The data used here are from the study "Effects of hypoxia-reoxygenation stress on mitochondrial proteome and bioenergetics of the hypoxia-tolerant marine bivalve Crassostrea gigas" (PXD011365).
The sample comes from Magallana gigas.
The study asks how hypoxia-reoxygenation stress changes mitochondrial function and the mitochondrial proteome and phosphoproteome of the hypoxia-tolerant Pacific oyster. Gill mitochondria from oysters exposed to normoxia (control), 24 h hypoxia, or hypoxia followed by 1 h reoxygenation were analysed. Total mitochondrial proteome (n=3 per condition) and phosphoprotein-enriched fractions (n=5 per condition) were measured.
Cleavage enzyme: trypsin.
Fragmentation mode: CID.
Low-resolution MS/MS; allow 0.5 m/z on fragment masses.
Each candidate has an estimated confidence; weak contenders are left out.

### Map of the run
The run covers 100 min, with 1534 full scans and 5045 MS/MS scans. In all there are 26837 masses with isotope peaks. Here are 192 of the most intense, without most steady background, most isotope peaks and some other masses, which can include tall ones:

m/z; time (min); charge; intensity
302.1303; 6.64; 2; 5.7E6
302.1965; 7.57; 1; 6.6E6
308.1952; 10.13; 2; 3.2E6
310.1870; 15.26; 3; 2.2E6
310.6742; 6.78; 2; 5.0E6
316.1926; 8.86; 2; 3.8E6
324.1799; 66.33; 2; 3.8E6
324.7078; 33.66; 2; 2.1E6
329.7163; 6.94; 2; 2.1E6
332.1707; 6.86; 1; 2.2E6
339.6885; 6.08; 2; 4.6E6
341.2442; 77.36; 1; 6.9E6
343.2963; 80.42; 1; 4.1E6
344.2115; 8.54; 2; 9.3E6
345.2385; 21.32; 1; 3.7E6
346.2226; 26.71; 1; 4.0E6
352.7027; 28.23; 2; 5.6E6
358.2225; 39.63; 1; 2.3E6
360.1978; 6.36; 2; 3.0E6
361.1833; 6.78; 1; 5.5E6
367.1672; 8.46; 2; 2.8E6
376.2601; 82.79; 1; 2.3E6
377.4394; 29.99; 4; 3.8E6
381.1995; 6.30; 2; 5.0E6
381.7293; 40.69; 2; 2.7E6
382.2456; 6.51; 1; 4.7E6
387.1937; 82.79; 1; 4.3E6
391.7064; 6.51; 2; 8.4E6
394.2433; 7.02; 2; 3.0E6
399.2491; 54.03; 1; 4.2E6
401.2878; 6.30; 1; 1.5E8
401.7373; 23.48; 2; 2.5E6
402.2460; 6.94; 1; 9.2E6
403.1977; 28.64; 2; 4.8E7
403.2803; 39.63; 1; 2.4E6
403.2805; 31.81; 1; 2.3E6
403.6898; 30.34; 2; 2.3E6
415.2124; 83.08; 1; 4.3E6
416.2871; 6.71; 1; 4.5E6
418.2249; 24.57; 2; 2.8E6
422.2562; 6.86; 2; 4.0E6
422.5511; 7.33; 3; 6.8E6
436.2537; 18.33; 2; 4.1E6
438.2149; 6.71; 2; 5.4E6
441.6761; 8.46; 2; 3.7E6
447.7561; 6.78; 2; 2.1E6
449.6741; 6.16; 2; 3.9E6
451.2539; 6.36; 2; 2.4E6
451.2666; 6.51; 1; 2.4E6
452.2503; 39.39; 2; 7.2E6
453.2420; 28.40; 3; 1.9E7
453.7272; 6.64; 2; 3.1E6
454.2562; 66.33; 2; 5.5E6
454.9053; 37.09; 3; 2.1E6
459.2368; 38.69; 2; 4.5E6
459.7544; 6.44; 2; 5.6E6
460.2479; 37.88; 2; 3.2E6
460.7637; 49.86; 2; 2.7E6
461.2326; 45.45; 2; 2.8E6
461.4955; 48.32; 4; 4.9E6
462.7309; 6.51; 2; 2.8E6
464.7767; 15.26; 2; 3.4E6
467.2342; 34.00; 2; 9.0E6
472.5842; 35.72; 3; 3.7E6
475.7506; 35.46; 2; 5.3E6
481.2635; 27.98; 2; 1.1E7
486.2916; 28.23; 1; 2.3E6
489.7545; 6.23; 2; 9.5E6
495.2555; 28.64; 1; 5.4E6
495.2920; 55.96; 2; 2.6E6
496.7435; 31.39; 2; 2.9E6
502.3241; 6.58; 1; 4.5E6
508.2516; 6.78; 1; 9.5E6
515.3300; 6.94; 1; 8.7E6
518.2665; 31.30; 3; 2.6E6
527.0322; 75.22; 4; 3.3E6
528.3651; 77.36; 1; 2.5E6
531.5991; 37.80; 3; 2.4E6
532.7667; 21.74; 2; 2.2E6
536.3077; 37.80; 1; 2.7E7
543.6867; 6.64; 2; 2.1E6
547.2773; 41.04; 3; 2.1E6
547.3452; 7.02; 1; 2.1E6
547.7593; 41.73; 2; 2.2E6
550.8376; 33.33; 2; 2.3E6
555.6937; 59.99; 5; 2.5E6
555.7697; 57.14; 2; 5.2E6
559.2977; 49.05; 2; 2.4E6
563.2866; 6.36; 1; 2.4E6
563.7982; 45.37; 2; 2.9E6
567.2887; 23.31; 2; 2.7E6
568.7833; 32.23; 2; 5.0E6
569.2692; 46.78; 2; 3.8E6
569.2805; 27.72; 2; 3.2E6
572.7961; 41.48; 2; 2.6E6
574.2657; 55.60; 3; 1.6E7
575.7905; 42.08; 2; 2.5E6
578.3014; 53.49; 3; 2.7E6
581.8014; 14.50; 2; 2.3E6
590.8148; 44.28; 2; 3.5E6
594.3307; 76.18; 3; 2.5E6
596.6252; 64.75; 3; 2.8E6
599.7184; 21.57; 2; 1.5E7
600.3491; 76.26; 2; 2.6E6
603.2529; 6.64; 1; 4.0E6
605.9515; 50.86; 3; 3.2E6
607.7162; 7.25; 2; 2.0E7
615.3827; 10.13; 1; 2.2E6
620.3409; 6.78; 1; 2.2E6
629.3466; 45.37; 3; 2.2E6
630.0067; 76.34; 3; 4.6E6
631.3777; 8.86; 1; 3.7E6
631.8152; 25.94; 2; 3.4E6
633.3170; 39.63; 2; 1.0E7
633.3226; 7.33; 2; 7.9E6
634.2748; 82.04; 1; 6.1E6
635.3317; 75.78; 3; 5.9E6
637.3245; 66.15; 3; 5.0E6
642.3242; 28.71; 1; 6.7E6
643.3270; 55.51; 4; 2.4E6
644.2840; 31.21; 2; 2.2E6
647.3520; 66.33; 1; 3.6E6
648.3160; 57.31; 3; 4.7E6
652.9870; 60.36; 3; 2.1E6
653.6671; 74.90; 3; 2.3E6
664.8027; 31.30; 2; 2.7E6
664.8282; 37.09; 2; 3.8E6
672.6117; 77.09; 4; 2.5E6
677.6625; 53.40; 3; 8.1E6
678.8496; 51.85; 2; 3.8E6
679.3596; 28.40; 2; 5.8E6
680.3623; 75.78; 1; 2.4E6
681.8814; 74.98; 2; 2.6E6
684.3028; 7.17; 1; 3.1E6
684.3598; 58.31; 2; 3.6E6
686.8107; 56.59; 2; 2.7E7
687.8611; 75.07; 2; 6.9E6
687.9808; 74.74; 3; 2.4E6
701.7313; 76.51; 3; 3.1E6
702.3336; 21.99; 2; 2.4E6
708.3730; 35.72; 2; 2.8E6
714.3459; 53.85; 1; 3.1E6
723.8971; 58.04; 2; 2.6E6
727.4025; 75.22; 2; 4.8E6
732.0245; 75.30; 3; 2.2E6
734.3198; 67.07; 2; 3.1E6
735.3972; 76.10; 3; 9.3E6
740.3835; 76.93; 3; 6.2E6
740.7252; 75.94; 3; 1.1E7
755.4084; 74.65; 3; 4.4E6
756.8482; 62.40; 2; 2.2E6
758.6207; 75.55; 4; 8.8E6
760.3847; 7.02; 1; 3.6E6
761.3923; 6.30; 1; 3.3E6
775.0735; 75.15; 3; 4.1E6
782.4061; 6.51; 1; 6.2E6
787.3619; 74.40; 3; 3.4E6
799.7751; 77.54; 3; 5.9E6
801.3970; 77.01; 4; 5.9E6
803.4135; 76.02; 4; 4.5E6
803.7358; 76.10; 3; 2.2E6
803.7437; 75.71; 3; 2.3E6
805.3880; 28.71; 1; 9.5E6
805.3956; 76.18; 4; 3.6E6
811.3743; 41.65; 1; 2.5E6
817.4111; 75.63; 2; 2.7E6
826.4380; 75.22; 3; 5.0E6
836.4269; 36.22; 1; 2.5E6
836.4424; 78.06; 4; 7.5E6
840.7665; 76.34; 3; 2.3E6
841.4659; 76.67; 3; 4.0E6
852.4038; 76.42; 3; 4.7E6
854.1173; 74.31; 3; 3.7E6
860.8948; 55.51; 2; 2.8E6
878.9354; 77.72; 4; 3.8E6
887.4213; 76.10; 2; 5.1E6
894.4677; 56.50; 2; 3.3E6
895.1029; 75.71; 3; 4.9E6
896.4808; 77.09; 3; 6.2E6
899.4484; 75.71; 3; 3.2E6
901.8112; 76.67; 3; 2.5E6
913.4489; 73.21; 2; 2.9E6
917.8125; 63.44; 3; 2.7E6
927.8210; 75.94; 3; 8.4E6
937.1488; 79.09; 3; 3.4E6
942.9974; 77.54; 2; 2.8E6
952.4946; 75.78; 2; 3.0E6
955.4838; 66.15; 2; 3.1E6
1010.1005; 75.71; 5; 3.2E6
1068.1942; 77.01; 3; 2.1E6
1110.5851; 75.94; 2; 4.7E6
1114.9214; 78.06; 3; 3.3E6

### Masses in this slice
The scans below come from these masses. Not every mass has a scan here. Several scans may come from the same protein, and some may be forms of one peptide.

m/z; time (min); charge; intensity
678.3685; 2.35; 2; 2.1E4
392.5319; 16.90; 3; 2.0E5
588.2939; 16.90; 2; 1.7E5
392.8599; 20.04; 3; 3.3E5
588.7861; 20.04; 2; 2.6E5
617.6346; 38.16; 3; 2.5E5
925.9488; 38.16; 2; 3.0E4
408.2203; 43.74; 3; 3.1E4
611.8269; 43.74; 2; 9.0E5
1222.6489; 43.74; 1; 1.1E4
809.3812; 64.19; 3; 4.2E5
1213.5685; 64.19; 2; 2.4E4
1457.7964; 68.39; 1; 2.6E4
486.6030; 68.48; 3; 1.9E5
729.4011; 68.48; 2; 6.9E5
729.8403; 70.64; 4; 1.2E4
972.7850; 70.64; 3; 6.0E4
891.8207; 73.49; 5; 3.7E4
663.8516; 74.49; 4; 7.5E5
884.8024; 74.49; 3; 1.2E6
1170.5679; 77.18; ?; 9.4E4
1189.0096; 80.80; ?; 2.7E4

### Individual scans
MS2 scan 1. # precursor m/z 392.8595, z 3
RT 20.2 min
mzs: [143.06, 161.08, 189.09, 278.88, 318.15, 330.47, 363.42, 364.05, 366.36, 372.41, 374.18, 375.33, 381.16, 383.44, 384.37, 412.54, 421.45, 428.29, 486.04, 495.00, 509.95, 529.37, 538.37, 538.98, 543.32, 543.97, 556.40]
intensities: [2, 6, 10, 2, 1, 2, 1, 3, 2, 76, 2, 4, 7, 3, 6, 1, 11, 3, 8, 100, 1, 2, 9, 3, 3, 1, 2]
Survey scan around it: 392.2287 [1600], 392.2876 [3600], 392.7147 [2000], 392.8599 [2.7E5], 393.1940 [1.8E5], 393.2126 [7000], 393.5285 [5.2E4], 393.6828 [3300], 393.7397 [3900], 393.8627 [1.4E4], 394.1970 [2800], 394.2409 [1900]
Explained peaks: y4 428.29, y7(2+) +GLQ 364.05, y8(2+) +N(deam) 421.45, y9(2+) +F 495.00, y10(2+) +S 538.37, b2 +TS 189.09, b7(2+) 375.33, a2 161.08
Possible sequences:
1) TSFN(deam)GLQGHSK (confidence 90%)

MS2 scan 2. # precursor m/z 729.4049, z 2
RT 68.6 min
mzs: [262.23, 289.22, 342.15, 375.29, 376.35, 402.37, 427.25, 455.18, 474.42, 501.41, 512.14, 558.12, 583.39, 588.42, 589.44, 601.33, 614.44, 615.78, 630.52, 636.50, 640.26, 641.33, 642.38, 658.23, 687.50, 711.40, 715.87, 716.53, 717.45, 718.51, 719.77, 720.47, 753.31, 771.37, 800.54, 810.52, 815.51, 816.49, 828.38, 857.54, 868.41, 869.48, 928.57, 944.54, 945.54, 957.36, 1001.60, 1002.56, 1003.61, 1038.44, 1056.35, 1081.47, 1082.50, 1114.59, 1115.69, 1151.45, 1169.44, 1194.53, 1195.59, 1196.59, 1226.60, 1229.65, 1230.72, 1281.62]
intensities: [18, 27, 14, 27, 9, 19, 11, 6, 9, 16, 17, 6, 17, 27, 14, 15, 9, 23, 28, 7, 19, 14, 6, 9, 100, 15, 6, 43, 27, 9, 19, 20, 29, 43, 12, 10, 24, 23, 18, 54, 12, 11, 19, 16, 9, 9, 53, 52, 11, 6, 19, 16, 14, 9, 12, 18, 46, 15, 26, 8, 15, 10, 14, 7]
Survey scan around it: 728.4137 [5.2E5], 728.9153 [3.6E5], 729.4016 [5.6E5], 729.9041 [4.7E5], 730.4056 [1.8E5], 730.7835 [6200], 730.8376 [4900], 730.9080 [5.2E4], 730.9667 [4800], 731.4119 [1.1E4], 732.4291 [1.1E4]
Explained peaks: y3 +GGR 289.22, y4 +L 402.37, y5 +V 501.41, y6 +E 630.52, y7 +G 687.50, y8 +I 800.54, y9 +G 857.54, y10 +A 928.57, y13(2+) +TEL 636.50, b6 601.33, b7 +G 658.23, b8 +I 771.37, b9 +G 828.38, b10 +E 957.36, b12 +VL 1169.44, b13 +G 1226.60, b6-H2O 583.39, b7-H2O 640.26, b9-H2O 810.52, b11-H2O 1038.44, precursor-H2O(2+) 720.47
Possible sequences:
1) SVTELAGIGEVLGGR (confidence 99%)

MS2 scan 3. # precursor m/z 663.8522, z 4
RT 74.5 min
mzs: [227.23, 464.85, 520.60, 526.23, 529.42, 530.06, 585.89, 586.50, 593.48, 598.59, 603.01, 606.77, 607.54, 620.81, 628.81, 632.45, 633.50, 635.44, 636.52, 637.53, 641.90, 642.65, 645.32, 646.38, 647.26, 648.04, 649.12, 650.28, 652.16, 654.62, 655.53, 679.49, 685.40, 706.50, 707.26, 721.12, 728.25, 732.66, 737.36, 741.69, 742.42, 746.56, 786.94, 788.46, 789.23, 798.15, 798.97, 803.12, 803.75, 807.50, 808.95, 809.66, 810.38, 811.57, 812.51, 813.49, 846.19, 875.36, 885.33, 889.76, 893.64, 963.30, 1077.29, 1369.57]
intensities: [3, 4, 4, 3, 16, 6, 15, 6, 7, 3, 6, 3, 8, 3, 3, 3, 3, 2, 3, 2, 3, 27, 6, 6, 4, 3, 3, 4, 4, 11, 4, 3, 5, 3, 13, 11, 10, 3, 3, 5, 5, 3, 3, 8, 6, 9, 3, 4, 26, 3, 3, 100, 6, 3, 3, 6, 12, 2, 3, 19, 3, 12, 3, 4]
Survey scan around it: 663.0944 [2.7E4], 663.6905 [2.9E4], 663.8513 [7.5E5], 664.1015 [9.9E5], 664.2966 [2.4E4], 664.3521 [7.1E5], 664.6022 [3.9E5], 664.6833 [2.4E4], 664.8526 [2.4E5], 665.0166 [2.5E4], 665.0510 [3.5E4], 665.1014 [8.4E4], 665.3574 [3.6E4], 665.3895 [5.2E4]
Explained peaks: y4 529.42, y8(2+) 464.85, y10(2+) +LE 585.89, y12(2+) +EI 707.26, y13(2+) +Y 788.46, y14(2+) +D 846.19, y15(2+) +S 889.76, y16(2+) +F 963.30, y21(3+) 809.66, b2 +IL 227.23, b7 728.25, b8 +F 875.36, b11(2+) +SDY 620.81, b12 +E 1369.57, b14(2+) +IL 798.15
Possible sequences:
1) ILPTSSEFSDYEILENGDLLIKR (confidence 99%)

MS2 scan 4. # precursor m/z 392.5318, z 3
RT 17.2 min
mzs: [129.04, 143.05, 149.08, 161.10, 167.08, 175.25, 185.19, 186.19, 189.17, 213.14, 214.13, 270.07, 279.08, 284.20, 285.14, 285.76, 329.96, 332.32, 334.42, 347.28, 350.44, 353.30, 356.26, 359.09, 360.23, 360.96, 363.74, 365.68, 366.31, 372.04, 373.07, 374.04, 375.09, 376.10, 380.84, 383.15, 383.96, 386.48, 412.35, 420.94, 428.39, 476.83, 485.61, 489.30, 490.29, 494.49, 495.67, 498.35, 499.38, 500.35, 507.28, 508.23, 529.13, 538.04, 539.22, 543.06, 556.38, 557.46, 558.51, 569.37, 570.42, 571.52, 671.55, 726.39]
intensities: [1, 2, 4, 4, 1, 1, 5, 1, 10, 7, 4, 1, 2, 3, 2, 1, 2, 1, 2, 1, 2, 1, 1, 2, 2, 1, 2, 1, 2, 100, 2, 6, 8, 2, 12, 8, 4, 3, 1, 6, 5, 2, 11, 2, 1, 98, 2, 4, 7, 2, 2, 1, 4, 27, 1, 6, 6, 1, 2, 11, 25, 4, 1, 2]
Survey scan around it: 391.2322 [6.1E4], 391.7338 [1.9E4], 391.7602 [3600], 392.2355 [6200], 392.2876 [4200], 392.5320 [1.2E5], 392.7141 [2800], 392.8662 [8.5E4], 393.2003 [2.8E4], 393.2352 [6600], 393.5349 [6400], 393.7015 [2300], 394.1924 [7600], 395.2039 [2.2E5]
Against scan 1, this peptide measures about 0.98 Da lighter. Shared peaks include that scan's b2, b7(2+), y4 and y10(2+).
Explained peaks: y4 428.39, y5 +Q 556.38, y8(2+) +NGL 420.94, y9(2+) +F 494.49, y10(2+) +S 538.04, b2 +TS 189.17, b5 +FNG 507.28, b7(2+) +LQ 375.09, y9-H2O(2+) 485.61, a2 161.10, y5 iso1 557.46
Possible sequences:
1) TSFNGLQGHSK (confidence 99%)

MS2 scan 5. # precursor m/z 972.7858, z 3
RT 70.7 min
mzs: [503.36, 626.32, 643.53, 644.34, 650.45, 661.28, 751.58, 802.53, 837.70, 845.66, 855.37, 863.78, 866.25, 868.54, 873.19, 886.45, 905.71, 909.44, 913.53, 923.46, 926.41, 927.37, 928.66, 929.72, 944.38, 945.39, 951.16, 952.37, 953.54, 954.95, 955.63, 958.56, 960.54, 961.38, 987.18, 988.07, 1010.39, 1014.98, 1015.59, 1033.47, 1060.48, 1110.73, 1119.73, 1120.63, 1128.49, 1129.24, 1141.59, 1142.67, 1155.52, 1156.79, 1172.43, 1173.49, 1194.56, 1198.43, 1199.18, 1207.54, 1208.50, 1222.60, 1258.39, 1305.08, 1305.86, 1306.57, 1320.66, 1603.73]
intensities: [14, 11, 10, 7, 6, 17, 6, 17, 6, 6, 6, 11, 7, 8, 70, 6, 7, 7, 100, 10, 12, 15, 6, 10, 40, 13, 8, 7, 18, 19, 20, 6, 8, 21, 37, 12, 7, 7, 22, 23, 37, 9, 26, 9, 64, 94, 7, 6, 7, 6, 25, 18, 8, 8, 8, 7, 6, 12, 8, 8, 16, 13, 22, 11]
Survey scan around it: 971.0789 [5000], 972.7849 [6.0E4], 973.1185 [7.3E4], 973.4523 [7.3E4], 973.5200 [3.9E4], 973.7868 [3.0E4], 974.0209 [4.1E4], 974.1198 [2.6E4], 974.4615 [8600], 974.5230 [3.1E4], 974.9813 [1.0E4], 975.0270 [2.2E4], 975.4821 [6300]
Explained peaks: y4 503.36, y5 +F 650.45, y7 +DT 866.25, y8 +S 953.54, y10 +ST 1141.59, y15(2+) 873.19, y17(2+) +PM 987.18, y19(2+) +PW 1128.49, y21(2+) +GM 1222.60, b7 661.28, b9 +PW 944.38, b11 +PM 1172.43, b22(2+) 1207.54, b23(2+) +T 1258.39, y19-H2O(2+) 1119.73, b9-H2O 926.41, b9-NH3 927.37, b11-NH3 1155.52, b22-H2O(2+) 1198.43, b24-H2O(2+) 1305.86, b9 iso1 945.39, y10 iso1 1142.67, b11 iso1 1173.49
Possible sequences:
1) VTASNGMPWPMPQQYSSTSDTFTINR (confidence 90%)

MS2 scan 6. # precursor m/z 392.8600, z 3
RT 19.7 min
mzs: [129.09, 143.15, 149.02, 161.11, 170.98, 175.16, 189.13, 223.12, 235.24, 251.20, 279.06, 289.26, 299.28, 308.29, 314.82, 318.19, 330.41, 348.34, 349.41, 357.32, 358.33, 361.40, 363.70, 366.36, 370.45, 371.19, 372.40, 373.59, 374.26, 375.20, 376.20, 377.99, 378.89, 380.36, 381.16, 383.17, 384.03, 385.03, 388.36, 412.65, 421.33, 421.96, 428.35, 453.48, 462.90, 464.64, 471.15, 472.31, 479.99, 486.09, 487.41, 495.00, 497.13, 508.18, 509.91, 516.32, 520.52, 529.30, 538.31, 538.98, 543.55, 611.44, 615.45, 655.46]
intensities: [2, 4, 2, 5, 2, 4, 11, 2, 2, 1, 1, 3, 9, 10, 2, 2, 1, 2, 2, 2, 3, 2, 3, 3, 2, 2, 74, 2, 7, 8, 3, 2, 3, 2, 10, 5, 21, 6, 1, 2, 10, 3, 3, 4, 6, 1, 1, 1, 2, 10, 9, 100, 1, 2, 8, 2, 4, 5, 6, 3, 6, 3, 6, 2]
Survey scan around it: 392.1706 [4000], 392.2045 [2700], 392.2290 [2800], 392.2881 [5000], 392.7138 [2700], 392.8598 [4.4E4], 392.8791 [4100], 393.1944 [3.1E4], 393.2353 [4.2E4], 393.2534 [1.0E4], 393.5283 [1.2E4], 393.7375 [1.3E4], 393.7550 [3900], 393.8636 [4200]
The same precursor as scan 1 and at about the same time. Recurring here: that scan's b2, b7(2+), y4, y7(2+), y8(2+) and y9(2+).
Explained peaks: y3 +HSK 371.19, y4 +G 428.35, y7(2+) +GLQ 363.70, y8(2+) +N(deam) 421.33, y9(2+) +F 495.00, b2 +TS 189.13, b7(2+) 375.20, y1-H2O 129.09, a2 161.11, a3 308.29, y9-H2O(2+) or y9-NH3(2+) 486.09
Possible sequences:
1) TSFN(deam)GLQGHSK (confidence 95%)

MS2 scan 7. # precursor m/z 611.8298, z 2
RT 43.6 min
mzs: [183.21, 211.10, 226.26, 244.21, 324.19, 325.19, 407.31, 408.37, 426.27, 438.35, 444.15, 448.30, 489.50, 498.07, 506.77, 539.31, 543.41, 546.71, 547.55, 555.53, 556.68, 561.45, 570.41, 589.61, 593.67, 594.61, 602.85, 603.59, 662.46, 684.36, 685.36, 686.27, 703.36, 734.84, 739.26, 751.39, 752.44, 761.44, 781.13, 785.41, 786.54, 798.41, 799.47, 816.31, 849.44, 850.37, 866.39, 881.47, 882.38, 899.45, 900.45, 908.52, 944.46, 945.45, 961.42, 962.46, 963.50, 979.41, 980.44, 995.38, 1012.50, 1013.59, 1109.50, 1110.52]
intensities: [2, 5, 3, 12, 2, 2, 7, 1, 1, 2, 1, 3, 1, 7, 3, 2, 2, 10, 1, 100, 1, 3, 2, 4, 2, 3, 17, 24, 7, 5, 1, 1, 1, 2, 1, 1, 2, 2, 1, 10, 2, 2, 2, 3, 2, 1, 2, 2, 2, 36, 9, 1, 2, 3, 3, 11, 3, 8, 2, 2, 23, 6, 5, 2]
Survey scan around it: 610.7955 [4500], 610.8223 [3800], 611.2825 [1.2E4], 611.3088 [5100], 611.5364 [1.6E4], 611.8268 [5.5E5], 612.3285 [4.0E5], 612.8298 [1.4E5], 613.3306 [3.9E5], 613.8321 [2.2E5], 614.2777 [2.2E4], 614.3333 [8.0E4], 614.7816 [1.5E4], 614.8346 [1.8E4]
Explained peaks: y2 +PK 244.21, y3 +Y 407.31, y5 +NY 684.36, y6 +T 785.41, y7 +N 899.45, y8 +I 1012.50, y8(2+) 506.77, y9 +P 1109.50, y9(2+) 555.53, b2 +LP 211.10, b3 +I 324.19, b4 +N 438.35, b5 +T 539.31, b7 +NY 816.31, b8 +Y 979.41, y2-H2O 226.26, y7-H2O 881.47, b7-NH3 799.47, b8-H2O 961.42, b8-NH3 962.46, precursor-H2O(2+) 602.85, precursor-NH3(2+) 603.59, y3 iso1 408.37, y5 iso1 685.36, y6 iso1 786.54, y7 iso1 900.45, b8-NH3 iso1 963.50, b8 iso1 980.44, y8 iso1 1013.59, y9 iso1 1110.52
Possible sequences:
1) LPINTNYYPK (confidence 99%)

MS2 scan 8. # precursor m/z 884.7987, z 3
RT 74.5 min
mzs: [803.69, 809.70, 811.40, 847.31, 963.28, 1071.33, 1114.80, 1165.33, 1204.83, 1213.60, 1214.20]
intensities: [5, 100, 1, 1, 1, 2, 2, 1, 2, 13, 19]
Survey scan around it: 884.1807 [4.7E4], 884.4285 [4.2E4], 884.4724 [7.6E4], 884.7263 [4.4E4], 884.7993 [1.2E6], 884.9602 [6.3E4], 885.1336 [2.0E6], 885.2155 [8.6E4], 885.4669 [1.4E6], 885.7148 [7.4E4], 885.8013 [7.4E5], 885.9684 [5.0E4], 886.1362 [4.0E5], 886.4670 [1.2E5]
Explained peaks: y18(2+) 1071.33, y19(2+) +S 1114.80, y21(2+) +PT 1213.60, y21(3+) 809.70
Possible sequences:
1) ILPTSSEFSDYEILENGDLLIKR (confidence 60%)

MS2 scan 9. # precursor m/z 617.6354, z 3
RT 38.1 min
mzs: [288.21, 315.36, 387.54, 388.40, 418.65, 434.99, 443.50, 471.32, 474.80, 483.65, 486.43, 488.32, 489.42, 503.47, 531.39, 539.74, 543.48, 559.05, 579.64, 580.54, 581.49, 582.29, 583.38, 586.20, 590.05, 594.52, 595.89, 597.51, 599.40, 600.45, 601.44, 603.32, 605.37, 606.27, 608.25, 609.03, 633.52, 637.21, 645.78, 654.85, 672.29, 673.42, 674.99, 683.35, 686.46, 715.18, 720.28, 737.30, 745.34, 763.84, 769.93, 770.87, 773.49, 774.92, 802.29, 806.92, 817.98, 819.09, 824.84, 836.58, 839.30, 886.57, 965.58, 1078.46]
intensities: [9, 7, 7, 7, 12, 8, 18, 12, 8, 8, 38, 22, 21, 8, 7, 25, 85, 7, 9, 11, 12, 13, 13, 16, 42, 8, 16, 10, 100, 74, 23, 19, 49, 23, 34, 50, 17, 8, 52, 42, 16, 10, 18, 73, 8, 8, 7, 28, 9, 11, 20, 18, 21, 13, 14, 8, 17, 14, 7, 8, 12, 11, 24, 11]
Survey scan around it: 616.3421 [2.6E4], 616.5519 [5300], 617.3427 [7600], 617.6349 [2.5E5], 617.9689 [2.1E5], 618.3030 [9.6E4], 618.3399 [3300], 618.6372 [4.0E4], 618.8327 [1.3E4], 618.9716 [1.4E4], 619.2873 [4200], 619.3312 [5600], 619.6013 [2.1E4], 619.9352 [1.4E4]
Explained peaks: y4 486.43, y5 +G 543.48, y7 +TE 773.49, y7(2+) 387.54, y8 +I 886.57, b6 737.30, b7 +V 836.58, b8 +E 965.58, b8(2+) 483.65, b11(2+) +ITE 654.85, b12(2+) +G 683.35, b15(2+) +PVD 839.30, y8-H2O(2+) 434.99, b5-H2O 605.37, b10-H2O(2+) 581.49, y12(2+) or y6 672.29, b5-H2O iso1 606.27
Possible sequences:
1) HLEENNVEITEGPVDR (confidence 99%)

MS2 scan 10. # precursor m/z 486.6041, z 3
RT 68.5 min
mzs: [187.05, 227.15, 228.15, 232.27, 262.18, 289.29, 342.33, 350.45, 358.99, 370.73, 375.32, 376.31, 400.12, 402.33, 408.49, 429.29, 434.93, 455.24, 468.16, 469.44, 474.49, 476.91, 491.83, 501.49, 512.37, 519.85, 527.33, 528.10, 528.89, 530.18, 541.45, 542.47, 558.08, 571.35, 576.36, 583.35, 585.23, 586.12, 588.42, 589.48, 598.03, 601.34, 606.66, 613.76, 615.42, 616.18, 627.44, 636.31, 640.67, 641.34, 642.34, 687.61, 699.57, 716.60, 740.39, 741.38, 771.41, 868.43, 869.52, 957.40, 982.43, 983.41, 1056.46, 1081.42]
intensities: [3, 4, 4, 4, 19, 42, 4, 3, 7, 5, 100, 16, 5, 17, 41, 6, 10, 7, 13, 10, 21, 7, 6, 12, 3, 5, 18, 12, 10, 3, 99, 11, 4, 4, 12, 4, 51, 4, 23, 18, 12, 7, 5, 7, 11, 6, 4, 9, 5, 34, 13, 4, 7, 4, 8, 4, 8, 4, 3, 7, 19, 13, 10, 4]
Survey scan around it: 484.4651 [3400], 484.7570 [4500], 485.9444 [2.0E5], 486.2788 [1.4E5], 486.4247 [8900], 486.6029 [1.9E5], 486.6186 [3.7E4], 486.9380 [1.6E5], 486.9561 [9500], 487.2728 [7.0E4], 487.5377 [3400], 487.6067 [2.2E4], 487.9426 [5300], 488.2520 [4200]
Same neutral mass as scan 2, in a different charge state and at about the same time. Recurring here: that scan's b6, b8, y3, y4, y5, y7 and y13(2+).
Explained peaks: y2 +GR 232.27, y3 +G 289.29, y4 +L 402.33, y5 +V 501.49, y7 +GE 687.61, y9(2+) +GI 429.29, y13(2+) 636.31, b6 601.34, b8 +GI 771.41, b11 +GEV 1056.46, b12(2+) +L 585.23, b6-H2O 583.35, b12-H2O(2+) 576.36
Possible sequences:
1) SVTELAGIGEVLGGR (confidence 90%)

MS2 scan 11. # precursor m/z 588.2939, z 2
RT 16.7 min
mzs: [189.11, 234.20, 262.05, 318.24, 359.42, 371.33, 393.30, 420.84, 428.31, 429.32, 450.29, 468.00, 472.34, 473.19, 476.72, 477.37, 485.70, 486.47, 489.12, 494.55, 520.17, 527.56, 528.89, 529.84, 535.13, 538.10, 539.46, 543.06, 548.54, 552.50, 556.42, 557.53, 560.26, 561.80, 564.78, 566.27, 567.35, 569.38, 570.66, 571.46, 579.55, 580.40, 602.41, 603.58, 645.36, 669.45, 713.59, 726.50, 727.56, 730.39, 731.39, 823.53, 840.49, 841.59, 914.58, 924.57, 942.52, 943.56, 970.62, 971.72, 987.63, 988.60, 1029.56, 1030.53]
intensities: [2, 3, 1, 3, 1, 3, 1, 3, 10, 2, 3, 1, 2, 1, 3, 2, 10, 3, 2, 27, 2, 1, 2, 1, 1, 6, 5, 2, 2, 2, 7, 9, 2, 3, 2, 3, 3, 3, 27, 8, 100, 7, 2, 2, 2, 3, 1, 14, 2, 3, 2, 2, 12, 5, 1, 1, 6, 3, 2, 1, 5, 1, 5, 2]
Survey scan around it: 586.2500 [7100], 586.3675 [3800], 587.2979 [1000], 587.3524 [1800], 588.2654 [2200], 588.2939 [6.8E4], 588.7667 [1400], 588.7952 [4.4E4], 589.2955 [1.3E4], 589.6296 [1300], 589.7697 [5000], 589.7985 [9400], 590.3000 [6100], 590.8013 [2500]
Same neutral mass as scan 4, in a different charge state and at about the same time. Recurring here: scan 4's y4, y5, y8(2+), y9(2+) and y10(2+).
Explained peaks: y2 +SK 234.20, y3 +H 371.33, y4 +G 428.31, y5 +Q 556.42, y6 +L 669.45, y7 +G 726.50, y8 +N 840.49, y8(2+) 420.84, y9 +F 987.63, y9(2+) 494.55, y10(2+) +S 538.10, b4 450.29, b9 942.52, b10 +S 1029.56, y8-NH3 823.53, y9-NH3 970.62, b3-H2O 318.24, b7-H2O 730.39, precursor-H2O(2+) 579.55, y4 iso1 429.32, y7 iso1 727.56, y8 iso1 841.59, b9 iso1 943.56, y9-NH3 iso1 971.72, y9 iso1 988.60, b10 iso1 1030.53
Possible sequences:
1) TSFNGLQGHSK (confidence 99%)

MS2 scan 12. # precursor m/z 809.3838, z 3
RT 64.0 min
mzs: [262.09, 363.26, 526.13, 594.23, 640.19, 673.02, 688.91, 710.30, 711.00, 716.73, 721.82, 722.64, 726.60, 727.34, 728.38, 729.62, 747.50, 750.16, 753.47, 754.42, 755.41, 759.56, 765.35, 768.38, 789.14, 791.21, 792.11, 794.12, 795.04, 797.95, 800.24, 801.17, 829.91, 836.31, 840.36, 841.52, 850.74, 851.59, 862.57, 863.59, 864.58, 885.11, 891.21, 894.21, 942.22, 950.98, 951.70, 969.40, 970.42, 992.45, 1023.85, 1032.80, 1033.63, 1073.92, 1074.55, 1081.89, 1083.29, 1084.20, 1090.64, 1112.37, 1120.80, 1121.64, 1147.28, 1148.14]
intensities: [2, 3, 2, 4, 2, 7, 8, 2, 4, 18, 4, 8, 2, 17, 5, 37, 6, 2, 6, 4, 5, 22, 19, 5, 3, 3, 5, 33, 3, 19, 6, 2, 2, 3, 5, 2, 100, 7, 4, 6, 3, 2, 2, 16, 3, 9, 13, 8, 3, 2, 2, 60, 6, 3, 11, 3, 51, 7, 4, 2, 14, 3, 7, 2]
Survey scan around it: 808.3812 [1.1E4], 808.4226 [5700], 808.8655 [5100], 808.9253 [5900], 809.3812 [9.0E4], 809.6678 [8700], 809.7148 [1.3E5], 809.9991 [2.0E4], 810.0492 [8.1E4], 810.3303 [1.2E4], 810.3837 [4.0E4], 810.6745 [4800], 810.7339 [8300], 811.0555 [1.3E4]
Explained peaks: y2 +QD 262.09, y3 +T 363.26, y4 +Y 526.13, y5 +N 640.19, y6 +S 727.34, y7 +I 840.36, y8 +E 969.40, y18(2+) 1120.80, b6 768.38, b11(2+) 673.02, b12(2+) +I 729.62, b13(2+) +E 794.12, b14(2+) +I 850.74, b15(2+) +S 894.21, b16(2+) +N 950.98, b17(2+) +Y 1032.80, b18(2+) +T 1083.29, b18(3+) 722.64, b19(2+) +Q 1147.28, b19(3+) 765.35, y6-NH3 710.30, b18-H2O(3+) or b18-NH3(3+) 716.73, y6 iso1 728.38, y7 iso1 841.52, y8 iso1 970.42
Possible sequences:
1) SVYFRDPDHNLIEISNYTQD (confidence 99%)

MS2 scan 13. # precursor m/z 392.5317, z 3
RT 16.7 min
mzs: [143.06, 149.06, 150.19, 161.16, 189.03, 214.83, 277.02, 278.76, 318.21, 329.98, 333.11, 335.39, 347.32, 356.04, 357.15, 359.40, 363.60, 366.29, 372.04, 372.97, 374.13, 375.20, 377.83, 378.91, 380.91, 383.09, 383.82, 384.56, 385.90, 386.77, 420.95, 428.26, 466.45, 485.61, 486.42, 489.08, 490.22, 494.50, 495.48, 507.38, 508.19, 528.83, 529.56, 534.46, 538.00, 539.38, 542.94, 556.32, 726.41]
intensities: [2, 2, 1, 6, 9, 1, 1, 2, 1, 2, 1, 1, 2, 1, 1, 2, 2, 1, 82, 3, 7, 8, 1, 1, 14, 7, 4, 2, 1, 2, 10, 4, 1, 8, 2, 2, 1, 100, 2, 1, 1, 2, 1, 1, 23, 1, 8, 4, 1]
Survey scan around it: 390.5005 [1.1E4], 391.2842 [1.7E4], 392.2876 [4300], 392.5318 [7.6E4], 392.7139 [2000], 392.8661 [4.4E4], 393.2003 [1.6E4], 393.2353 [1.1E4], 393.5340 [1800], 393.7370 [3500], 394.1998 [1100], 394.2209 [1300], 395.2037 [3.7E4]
The same neutral mass as scan 11, at another charge and at about the same time. The peaks in common include that scan's y4, y5, y8(2+), y9(2+) and y10(2+).
Explained peaks: y4 428.26, y5 +Q 556.32, y8(2+) +NGL 420.95, y9(2+) +F 494.50, y9(3+) 329.98, y10(2+) +S 538.00, b2 +TS 189.03, y10-H2O(2+) 528.83, a2 161.16, y9-H2O(2+) or y9-NH3(2+) 485.61
Possible sequences:
1) TSFNGLQGHSK (confidence 99%)

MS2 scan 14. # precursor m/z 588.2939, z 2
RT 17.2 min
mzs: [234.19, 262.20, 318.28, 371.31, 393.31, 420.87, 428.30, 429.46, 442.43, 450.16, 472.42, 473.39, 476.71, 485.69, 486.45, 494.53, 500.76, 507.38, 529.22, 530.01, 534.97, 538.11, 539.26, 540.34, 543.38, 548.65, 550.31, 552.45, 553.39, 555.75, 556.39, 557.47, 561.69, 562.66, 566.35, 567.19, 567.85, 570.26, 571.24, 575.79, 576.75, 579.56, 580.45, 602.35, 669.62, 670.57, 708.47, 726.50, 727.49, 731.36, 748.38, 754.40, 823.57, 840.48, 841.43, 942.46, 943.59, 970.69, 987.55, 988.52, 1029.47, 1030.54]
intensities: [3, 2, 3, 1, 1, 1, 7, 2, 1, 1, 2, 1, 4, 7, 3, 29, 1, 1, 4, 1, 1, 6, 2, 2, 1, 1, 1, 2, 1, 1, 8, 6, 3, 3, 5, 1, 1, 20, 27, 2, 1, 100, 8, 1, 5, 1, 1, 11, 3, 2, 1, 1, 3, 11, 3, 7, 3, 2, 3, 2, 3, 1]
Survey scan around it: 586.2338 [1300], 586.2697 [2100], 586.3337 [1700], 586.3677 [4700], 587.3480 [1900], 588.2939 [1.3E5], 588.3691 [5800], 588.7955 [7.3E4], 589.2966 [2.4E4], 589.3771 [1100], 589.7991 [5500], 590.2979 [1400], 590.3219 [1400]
The same precursor as scan 11 and at about the same time. Recurring here: that scan's b10, y2, y4, y5, y7, y8, y9 and y9(2+).
Explained peaks: y2 +SK 234.19, y4 +GH 428.30, y5 +Q 556.39, y7 +GL 726.50, y8 +N 840.48, y9 +F 987.55, y9(2+) 494.53, b9 942.46, b10 +S 1029.47, y8-NH3 823.57, b3-H2O 318.28, precursor-H2O(2+) 579.56, y4 iso1 429.46, y7 iso1 727.49, y8 iso1 841.43, b9 iso1 943.59, y9 iso1 988.52, b10 iso1 1030.54
Possible sequences:
1) TSFNGLQGHSK (confidence 99%)

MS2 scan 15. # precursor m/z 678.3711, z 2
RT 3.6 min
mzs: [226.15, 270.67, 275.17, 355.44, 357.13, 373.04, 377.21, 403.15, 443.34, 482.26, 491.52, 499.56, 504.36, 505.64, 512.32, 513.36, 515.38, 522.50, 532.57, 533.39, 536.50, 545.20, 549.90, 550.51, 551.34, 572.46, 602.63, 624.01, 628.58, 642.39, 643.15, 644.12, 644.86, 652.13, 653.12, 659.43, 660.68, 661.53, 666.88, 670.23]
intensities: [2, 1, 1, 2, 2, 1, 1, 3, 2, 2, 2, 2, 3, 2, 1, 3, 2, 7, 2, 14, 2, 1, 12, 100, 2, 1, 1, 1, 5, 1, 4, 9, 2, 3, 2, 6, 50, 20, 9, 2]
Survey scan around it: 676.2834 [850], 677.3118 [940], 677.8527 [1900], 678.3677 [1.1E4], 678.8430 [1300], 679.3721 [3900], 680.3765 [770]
Explained peaks: no assignments
Possible sequences: unassigned

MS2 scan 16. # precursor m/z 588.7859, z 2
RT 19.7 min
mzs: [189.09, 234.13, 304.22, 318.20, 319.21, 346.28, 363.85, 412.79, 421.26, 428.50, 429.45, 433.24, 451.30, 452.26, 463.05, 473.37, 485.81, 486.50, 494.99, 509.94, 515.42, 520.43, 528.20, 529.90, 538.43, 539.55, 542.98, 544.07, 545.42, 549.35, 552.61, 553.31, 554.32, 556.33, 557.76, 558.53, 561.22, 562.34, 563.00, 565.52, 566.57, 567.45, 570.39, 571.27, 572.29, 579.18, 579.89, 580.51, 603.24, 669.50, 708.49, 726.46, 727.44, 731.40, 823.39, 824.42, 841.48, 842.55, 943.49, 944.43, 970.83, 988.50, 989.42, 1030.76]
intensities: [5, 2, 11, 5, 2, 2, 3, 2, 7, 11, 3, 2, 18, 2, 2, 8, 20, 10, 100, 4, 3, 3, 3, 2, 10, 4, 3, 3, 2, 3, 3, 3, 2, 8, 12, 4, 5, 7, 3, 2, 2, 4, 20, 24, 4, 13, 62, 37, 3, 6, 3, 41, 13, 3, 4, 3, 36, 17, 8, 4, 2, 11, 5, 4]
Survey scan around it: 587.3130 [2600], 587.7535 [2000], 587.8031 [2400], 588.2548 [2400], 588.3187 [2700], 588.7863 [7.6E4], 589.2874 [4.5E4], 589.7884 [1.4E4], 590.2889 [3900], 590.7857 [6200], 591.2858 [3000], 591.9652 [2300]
Same neutral mass as scan 1, at another charge and at about the same time. Recurring here: that scan's b2, y7(2+), y8(2+) and y9(2+).
Explained peaks: y2 +SK 234.13, y5 +QGH 556.33, y6 +L 669.50, y7 +G 726.46, y7(2+) 363.85, y8 +N(deam) 841.48, y8(2+) 421.26, y9 +F 988.50, y9(2+) 494.99, b2 +TS 189.09, b4 +FN(deam) 451.30, b9 943.49, y7-H2O 708.49, y8-H2O 823.39, y9-H2O(2+) 485.81, b3-H2O 318.20, b4-H2O 433.24, b6-H2O 603.24, b7-H2O 731.40, y10(2+) or y5-H2O 538.43, precursor-H2O(2+) 579.89, b4 iso1 452.26, y7 iso1 727.44, y8 iso1 842.55, b9 iso1 944.43, y9 iso1 989.42
Possible sequences:
1) TSFN(deam)GLQGHSK (confidence 99%)

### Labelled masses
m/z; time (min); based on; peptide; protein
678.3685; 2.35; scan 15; unknown; -
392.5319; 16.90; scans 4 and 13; TSFNGLQGHSK; Uncharacterized protein (A0A8W8HMN8)
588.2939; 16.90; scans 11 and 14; TSFNGLQGHSK; Uncharacterized protein (A0A8W8HMN8)
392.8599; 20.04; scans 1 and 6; TSFN(deam)GLQGHSK; Uncharacterized protein (A0A8W8HMN8)
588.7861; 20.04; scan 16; TSFN(deam)GLQGHSK; Uncharacterized protein (A0A8W8HMN8)
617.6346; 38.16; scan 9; HLEENNVEITEGPVDR; Glyoxalase domain-containing protein 5 (A0A8W8NB28)
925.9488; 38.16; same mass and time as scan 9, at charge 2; HLEENNVEITEGPVDR; Glyoxalase domain-containing protein 5 (A0A8W8NB28)
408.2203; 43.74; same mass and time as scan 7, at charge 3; LPINTNYYPK; Uncharacterized protein (A0A8W8HMN8)
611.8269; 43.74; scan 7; LPINTNYYPK; Uncharacterized protein (A0A8W8HMN8)
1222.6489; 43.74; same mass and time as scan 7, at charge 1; LPINTNYYPK; Uncharacterized protein (A0A8W8HMN8)
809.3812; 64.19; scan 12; SVYFRDPDHNLIEISNYTQD; Glyoxalase domain-containing protein 5 (A0A8W8NB28)
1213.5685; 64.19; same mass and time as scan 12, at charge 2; SVYFRDPDHNLIEISNYTQD; Glyoxalase domain-containing protein 5 (A0A8W8NB28)
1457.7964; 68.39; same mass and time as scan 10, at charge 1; SVTELAGIGEVLGGR; Barrier-to-autointegration factor-like protein (K1PG58)
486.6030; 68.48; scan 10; SVTELAGIGEVLGGR; Barrier-to-autointegration factor-like protein (K1PG58)
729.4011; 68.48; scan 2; SVTELAGIGEVLGGR; Barrier-to-autointegration factor-like protein (K1PG58)
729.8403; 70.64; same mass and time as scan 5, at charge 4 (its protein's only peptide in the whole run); VTASNGMPWPMPQQYSSTSDTFTINR; beta-N-acetylhexosaminidase (A0A8W8HTQ4) (rests on one peptide)
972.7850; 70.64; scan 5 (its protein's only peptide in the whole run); VTASNGMPWPMPQQYSSTSDTFTINR; beta-N-acetylhexosaminidase (A0A8W8HTQ4) (rests on one peptide)
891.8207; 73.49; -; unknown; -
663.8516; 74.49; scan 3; ILPTSSEFSDYEILENGDLLIKR; Neural/ectodermal development factor IMP-L2 (K1PWM6)
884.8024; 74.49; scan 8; ILPTSSEFSDYEILENGDLLIKR (uncertain); Neural/ectodermal development factor IMP-L2 (K1PWM6), if the peptide is right
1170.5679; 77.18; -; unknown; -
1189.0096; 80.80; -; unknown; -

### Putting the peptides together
- Scans 1, 4, 6, 7, 11, 13, 14 and 16: 2 peptides of Uncharacterized protein (A0A8W8HMN8, Magallana gigas). These scans cover residues 74-83 and 163-173 of its 178 residues.
- Scans 9 and 12: 2 peptides of Glyoxalase domain-containing protein 5 (A0A8W8NB28, Magallana gigas). These scans cover residues 115-130 and 139-158 of its 158 residues.